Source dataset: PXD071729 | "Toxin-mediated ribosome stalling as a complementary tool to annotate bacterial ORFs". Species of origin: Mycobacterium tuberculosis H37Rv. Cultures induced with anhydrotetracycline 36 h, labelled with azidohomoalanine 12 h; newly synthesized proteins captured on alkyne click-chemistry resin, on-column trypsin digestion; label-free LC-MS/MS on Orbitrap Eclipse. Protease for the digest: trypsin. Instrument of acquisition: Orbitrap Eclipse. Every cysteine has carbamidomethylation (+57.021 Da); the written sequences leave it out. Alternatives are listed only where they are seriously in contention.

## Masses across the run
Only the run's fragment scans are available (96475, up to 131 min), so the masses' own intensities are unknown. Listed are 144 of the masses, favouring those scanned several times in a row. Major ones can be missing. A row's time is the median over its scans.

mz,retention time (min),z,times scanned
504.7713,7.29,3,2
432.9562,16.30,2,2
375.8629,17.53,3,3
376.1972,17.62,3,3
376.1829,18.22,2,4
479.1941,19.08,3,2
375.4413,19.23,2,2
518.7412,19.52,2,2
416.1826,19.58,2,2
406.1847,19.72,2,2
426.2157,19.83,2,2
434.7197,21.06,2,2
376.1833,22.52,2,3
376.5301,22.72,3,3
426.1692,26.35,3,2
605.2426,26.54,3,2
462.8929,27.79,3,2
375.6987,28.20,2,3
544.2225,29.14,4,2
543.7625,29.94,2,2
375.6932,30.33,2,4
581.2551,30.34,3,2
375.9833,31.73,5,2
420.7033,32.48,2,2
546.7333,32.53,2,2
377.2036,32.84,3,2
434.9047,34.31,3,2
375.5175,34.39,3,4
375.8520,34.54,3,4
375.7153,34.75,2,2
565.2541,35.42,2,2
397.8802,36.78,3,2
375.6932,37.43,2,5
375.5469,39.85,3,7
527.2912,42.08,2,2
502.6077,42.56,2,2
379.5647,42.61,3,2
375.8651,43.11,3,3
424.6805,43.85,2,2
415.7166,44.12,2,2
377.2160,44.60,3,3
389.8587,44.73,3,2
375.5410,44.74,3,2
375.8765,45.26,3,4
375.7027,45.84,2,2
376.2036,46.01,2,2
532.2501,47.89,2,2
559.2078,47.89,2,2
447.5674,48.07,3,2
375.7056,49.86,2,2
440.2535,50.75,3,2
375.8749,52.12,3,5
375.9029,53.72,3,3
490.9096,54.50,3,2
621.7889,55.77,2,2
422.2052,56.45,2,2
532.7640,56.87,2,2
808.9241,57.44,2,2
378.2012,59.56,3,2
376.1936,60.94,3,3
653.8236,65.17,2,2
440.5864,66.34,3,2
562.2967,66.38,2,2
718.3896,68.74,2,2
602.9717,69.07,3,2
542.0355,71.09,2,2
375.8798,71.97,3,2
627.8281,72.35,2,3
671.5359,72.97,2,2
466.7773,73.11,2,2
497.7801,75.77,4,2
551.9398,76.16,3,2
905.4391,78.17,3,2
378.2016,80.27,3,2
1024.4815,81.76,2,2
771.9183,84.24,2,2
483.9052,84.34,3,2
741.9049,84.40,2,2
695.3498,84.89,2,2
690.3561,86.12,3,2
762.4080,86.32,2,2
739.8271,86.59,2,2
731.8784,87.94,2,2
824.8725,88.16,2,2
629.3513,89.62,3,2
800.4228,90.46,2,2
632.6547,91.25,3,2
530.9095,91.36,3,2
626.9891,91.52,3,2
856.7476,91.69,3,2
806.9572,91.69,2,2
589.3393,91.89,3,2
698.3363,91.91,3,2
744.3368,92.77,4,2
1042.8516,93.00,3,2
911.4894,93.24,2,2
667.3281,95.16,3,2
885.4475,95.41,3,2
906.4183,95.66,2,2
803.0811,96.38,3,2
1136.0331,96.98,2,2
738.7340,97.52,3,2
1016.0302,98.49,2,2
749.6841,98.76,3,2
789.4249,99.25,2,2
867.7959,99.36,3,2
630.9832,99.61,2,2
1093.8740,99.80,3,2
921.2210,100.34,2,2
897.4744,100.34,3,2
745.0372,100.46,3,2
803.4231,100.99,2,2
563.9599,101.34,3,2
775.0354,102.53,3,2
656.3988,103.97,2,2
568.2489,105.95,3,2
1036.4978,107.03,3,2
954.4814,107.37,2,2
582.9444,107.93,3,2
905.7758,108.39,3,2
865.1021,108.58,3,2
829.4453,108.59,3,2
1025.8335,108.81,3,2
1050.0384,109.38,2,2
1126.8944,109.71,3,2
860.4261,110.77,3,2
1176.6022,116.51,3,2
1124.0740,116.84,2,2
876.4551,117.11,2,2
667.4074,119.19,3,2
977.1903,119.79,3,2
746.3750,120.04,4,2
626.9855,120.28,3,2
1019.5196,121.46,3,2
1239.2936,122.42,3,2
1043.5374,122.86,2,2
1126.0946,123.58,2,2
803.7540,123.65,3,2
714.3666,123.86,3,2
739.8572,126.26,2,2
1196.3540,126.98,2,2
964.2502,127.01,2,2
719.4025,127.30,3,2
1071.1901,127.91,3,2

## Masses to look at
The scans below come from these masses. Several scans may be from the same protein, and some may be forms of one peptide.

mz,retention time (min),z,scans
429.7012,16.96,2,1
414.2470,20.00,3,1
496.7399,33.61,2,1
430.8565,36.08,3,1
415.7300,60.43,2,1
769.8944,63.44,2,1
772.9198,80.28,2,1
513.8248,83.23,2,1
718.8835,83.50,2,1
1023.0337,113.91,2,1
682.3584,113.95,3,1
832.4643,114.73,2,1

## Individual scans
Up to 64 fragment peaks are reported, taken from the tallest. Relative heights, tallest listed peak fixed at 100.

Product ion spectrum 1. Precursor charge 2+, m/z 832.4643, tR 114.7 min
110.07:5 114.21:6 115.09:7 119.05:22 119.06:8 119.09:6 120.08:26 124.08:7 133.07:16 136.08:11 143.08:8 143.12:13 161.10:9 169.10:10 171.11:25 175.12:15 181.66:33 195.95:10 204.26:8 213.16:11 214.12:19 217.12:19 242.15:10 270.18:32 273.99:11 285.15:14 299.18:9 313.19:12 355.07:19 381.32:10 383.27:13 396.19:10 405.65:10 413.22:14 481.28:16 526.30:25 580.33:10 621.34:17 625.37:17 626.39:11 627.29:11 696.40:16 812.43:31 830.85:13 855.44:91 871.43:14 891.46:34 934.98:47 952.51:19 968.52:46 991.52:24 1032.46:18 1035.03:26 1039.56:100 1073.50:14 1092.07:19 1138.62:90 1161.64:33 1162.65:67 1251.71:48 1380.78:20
Best match: AAAAQLVALGELFAYR
Confidence: 0.99
Marked peaks: a2 (115.09) | imm(F) (120.08) | imm(Y) (136.08) | b2 (143.08) | int(VA-CO) (143.12) | int(VA) (171.11) | y1 (175.12) | int(LV) (213.16) | b3 (214.12) | int(QL) (242.15) | b4 (285.15) | int(AQL) (313.19) | b5-NH3 (396.19) | b5 (413.22) | b6 (526.30) | b7 (625.37) | b8 (696.40) | y7 (855.44) | y8 (968.52) | y9 (1039.56) | y10 (1138.62) | y11 (1251.71)

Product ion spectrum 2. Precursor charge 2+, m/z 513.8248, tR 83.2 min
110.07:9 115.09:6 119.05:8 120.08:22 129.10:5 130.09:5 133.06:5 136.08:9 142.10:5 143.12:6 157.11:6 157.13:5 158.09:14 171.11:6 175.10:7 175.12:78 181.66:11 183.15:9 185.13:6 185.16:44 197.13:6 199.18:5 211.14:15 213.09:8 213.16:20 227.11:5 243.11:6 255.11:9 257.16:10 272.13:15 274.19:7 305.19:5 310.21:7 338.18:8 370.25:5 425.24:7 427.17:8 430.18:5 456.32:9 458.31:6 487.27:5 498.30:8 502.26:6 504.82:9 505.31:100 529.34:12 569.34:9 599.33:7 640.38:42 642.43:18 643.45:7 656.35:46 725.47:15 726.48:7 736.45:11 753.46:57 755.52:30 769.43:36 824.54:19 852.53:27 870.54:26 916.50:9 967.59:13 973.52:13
Best match: RDILAALVR
Confidence: 0.99
Marked peaks: y1-H2O (157.11) | int(LA-CO) (157.13) | y1-NH3 (158.09) | y1 (175.12) | int(LA) (185.13) | b2-NH3 (255.11) | y2-NH3 (257.16) | b2 (272.13) | y2 (274.19) | y3-NH3 (370.25) | y4 (458.31) | b4 (498.30) | parent-H2O(2+) (504.82) | parent-NH3(2+) (505.31) | y5 (529.34) | b5 (569.34) | b6 (640.38) | y6 (642.43) | a7 (725.47) | b7-NH3 (736.45) | b7 (753.46) | y7 (755.52) | a8 (824.54) | b8 (852.53) | y8 (870.54)
Probably co-isolated: LVIGANGFLGSHVTR, 3+, precursor 514.29. Ions: b2 (213.16) | y6 (656.35) | y7 (769.43) | y8 (916.50) | y9 (973.52)

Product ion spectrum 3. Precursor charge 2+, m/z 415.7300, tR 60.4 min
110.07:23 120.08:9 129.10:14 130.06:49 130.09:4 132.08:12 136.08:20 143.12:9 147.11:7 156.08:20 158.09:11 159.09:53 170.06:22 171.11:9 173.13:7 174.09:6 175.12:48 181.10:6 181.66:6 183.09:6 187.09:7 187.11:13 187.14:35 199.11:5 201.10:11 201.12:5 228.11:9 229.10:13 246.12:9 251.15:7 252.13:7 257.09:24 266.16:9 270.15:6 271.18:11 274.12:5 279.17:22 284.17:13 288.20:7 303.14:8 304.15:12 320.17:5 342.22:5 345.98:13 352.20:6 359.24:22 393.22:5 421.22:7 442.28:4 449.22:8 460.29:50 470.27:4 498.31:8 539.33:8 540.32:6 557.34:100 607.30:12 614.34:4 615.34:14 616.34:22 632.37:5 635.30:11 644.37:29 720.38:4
Best match: WSPTALR
Confidence: 0.99
Marked peaks: y1-NH3 (158.09) | imm(W) (159.09) | int(PT-CO) (171.11) | y1 (175.12) | int(PT-H2O) (181.10) | int(PT) (199.11) | a2 (246.12) | int(PTA-H2O) (252.13) | int(PTA) (270.15) | y2-NH3 (271.18) | b2 (274.12) | y5(2+) (279.17) | y2 (288.20) | y3-NH3 (342.22) | y3 (359.24) | y4-H2O (442.28) | y4 (460.29) | y5-H2O (539.33) | y5-NH3 (540.32) | y5 (557.34) | y6 (644.37)

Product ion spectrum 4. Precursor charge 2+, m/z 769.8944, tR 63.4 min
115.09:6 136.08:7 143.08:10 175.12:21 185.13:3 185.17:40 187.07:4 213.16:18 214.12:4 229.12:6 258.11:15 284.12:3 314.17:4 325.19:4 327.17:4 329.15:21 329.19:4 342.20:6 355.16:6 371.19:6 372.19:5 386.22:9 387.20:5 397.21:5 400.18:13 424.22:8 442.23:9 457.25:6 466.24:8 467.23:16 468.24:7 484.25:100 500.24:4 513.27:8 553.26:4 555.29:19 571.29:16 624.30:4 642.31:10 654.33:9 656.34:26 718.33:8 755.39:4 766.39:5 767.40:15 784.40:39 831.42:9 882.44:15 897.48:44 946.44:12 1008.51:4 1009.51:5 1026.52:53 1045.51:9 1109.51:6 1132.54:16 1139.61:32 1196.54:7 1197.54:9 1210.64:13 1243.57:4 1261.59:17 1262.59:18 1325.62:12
Best match: AAADALEIQTAPPDR
Confidence: 0.99
Marked peaks: a2 (115.09) | b2 (143.08) | y1 (175.12) | int(AL) (185.13) | int(AD) (187.07) | b3 (214.12) | int(AAD) (258.11) | int(ALE) (314.17) | b4 (329.15) | int(EIQ) (371.19) | a5 (372.19) | y3 (387.20) | b5 (400.18) | y4-H2O (466.24) | y4-NH3 (467.23) | y4 (484.25) | b6 (513.27) | y5 (555.29) | b7-H2O (624.30) | b7 (642.31) | y12-H2O(2+) (654.33) | y6 (656.34) | b8 (755.39) | y7-H2O (766.39) | y7 (784.40) | y8 (897.48) | y9-H2O (1008.51) | y9-H2O M+1 (1009.51) | y9 (1026.52) | y10 (1139.61) | y11 (1210.64)
Probably co-isolated: IVESYDLM[+15.9949]NAGGPR, 2+, precursor 769.37. Ions: b2 (213.16) | y3 (329.19) | b3 (342.20) | y4 (386.22) | y5 (457.25) | y7 (718.33) | y8 (831.42) | y9 (946.44) | y10 (1109.51) | y11 (1196.54)

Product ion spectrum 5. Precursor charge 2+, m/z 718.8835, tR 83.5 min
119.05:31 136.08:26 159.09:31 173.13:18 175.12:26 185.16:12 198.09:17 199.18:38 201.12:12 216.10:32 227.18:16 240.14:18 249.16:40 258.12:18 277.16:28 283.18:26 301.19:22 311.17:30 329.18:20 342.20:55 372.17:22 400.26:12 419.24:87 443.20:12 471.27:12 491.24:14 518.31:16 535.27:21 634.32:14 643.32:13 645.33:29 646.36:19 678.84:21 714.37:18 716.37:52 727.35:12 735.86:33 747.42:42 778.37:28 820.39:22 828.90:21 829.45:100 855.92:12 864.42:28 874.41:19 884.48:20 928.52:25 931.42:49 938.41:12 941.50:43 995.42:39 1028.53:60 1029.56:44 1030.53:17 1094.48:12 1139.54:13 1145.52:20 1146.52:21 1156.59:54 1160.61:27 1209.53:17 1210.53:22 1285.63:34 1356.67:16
Best match: YLMTVIATASNPR
Confidence: 0.99
Marked peaks: imm(Y) (136.08) | y1 (175.12) | a2 (249.16) | b2 (277.16) | b4-H2O (491.24) | y6 (645.33) | y7 (716.37) | y8 (829.45) | y9 (928.52) | y11 (1160.61)
Probably co-isolated: AGSLVAWNAEQSGHTQVPFR, 3+, precursor 719.03. Ions: b3 (216.10) | b4 (329.18) | y3 (419.24) | y4 (518.31) | y5 (646.36) | y6 (747.42) | y7 (884.48) | y8 (941.50) | y9 (1028.53) | y10 (1156.59) | y11 (1285.63) | y12 (1356.67)

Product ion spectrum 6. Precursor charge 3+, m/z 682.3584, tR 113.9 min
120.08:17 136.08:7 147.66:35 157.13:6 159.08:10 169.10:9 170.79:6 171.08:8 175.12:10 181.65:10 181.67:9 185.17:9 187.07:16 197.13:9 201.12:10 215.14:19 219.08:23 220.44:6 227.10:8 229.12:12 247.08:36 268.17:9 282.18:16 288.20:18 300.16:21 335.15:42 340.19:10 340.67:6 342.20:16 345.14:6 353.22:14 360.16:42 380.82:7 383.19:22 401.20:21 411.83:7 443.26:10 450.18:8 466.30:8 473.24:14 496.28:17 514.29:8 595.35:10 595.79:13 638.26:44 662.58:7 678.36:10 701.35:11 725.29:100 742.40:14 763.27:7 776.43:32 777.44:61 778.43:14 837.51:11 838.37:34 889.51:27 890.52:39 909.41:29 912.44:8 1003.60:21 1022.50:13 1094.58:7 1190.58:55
Best match: DALTLVEIPALAISSTDCR
Confidence: 0.99
Marked peaks: a2 (159.08) | int(PA) (169.10) | y1 (175.12) | b2 (187.07) | int(LT-H2O) (197.13) | int(IS) (201.12) | int(LT) (215.14) | int(VE) (229.12) | int(IPA) (282.18) | b3 (300.16) | y2 (335.15) | int(EIP) (340.19) | int(LVE) (342.20) | int(PALA) (353.22) | b4-H2O (383.19) | b4 (401.20) | y3 (450.18) | int(PALAI) (466.30) | b5-H2O (496.28) | b5 (514.29) | b6-H2O (595.35) | y11(2+) (595.79) | y5 (638.26) | y6 (725.29) | b7 (742.40) | y7 (838.37) | y8 (909.41) | y9 (1022.50) | y11 (1190.58)
Probably co-isolated: DMLILPYLDIR, 2+, precursor 681.38. Ions: b2 (247.08) | y2 (288.20) | b3 (360.16) | b4 (473.24) | y6 (776.43) | y7 (889.51)

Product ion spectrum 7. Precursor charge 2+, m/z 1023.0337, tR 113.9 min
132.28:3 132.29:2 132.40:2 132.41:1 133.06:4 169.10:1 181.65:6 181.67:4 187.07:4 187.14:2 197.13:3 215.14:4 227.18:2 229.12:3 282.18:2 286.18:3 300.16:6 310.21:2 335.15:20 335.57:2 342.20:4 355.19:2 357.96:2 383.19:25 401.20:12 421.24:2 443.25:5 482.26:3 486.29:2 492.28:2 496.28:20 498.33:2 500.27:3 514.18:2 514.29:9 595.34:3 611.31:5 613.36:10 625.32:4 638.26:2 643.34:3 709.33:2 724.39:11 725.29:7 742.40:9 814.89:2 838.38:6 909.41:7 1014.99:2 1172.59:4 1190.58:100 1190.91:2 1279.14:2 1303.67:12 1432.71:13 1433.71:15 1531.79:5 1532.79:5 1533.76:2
Same neutral mass as scan 6, in a different charge state and at about the same time. Shared peaks include that scan's b5, b7, y2, y5, y6, y7, y8 and y11.
Best match: DALTLVEIPALAISSTDCR
Confidence: 0.99
Marked peaks: int(PA) (169.10) | b2 (187.07) | int(LT-CO) (187.14) | int(LT-H2O) (197.13) | int(LT) (215.14) | int(VE) (229.12) | int(IPA) (282.18) | int(ALT) (286.18) | b3 (300.16) | y2 (335.15) | int(LVE) (342.20) | b4-H2O (383.19) | b4 (401.20) | int(TLVE) (443.25) | b5-H2O (496.28) | b5 (514.29) | b6-H2O (595.34) | b6 (613.36) | y5 (638.26) | y12-H2O(2+) (643.34) | b7-H2O (724.39) | y6 (725.29) | b7 (742.40) | y7 (838.38) | y8 (909.41) | y11 (1190.58) | y12 (1303.67) | y13 (1432.71) | y13 M+1 (1433.71) | y14 (1531.79) | y14 M+1 (1532.79)

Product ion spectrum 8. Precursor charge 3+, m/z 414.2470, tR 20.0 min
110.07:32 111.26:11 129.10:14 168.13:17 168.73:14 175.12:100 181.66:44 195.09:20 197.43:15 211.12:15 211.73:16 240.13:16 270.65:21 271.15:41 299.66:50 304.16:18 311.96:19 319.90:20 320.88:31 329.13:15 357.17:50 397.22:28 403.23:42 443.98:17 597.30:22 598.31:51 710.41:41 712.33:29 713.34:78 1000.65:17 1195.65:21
Best match: no confident match

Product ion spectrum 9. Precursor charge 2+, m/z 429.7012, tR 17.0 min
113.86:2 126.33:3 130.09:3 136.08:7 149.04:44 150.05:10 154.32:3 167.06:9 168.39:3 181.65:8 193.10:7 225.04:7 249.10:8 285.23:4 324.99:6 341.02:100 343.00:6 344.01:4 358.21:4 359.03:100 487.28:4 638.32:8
Best match: GYSSTSTR
Confidence: 0.50
Could also be: something else, 0.50
Marked peaks: imm(Y) (136.08) | a2 (193.10) | y6 (638.32)

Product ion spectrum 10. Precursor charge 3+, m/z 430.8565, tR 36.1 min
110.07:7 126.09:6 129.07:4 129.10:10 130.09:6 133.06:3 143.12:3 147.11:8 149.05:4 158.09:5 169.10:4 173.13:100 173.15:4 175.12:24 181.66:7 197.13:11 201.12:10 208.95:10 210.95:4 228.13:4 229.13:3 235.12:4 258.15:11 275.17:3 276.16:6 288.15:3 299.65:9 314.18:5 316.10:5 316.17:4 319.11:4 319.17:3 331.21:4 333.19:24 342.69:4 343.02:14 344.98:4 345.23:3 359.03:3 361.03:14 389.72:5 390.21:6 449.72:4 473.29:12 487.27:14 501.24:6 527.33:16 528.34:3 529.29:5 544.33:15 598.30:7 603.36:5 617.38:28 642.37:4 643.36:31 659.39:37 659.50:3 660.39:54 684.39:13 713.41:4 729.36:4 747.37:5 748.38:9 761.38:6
Best match: unknown

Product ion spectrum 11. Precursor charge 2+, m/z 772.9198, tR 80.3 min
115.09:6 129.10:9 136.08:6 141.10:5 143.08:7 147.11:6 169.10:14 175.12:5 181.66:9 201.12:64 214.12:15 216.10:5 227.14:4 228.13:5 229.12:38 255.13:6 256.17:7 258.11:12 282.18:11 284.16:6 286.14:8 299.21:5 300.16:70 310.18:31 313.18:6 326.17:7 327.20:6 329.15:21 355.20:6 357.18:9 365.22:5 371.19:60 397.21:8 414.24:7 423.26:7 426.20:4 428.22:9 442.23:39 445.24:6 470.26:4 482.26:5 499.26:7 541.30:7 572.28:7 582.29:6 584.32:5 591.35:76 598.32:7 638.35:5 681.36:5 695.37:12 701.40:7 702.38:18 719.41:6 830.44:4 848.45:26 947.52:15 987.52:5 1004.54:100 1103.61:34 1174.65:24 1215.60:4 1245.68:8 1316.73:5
Best match: DIAAAVGVEQPAIYK
Confidence: 0.99
Marked peaks: int(AA-CO) (115.09) | y1-H2O (129.10) | imm(Y) (136.08) | int(PA-CO) (141.10) | int(AA) (143.08) | y1 (147.11) | int(PA) (169.10) | a2 (201.12) | int(AAA) (214.12) | int(AVG) (228.13) | b2 (229.12) | int(IAA) (256.17) | int(EQ) (258.11) | int(PAI) (282.18) | int(GVE) (286.14) | b3 (300.16) | y2 (310.18) | int(IAAA) (327.20) | int(VEQ) (357.18) | b4 (371.19) | a5 (414.24) | y3 (423.26) | int(EQPA) (426.20) | b5 (442.23) | int(PAIY) (445.24) | b6 (541.30) | y5 (591.35) | b7 (598.32) | y6-NH3 (702.38) | y6 (719.41) | y7-H2O (830.44) | y7 (848.45) | y8 (947.52) | y9-NH3 (987.52) | y9 (1004.54) | y10 (1103.61) | y11 (1174.65) | y12 (1245.68) | y13 (1316.73)

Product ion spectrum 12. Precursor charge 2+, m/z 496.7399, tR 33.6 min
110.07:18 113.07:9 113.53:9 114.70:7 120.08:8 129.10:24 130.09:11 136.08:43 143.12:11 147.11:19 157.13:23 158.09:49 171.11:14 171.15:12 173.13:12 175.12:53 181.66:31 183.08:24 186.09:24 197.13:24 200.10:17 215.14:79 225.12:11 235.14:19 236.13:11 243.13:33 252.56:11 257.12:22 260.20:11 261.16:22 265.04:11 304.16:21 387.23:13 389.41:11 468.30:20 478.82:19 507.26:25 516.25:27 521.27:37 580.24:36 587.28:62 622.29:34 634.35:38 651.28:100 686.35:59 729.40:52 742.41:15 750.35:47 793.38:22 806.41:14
Best match: ELVAEM[+15.9949]ER
Confidence: 0.99
Marked peaks: y1-NH3 (158.09) | y1 (175.12) | a2 (215.14) | b2-H2O (225.12) | b2 (243.13) | y2 (304.16) | y4 (580.24) | y5-CH4SO (587.28) | y5 (651.28) | y6-CH4SO (686.35) | y6 (750.35)

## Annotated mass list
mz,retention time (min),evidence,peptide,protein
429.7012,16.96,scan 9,GYSSTSTR (only a guess),"Possible transcriptional regulatory protein (Probably TetR-family) (O53310), if the peptide is right"
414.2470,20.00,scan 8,not assigned,-
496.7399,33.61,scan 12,ELVAEM[+15.9949]ER,Possible transcriptional regulatory protein (Probably TetR-family) (O53310)
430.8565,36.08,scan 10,not assigned,-
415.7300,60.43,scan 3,WSPTALR,Possible transcriptional regulatory protein (Probably TetR-family) (O53310)
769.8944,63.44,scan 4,AAADALEIQTAPPDR,Possible transcriptional regulatory protein (Probably TetR-family) (O53310)
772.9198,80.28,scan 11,DIAAAVGVEQPAIYK,Possible transcriptional regulatory protein (Probably TetR-family) (O53310)
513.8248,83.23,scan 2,RDILAALVR,Possible transcriptional regulatory protein (Probably TetR-family) (O53310)
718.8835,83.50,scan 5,YLMTVIATASNPR,nadD
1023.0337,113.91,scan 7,DALTLVEIPALAISSTDCR,nadD
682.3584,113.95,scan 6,DALTLVEIPALAISSTDCR,nadD
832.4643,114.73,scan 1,AAAAQLVALGELFAYR,Conserved 13E12 repeat family protein (O33360)

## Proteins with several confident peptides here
- Scans 2, 3, 4, 11 and 12: 5 peptides of Possible transcriptional regulatory protein (Probably TetR-family) (Rv3160c, O53310). These scans cover residues 8-14, 35-49, 55-63, 124-131 and 197-211 of its 213 residues. Scan 9 may belong here too.
- Scans 5, 6 and 7: 2 peptides of Probable nicotinate-nucleotide adenylyltransferase (nadD, P9WJJ5). These scans cover residues 53-65 and 149-167 of its 214 residues.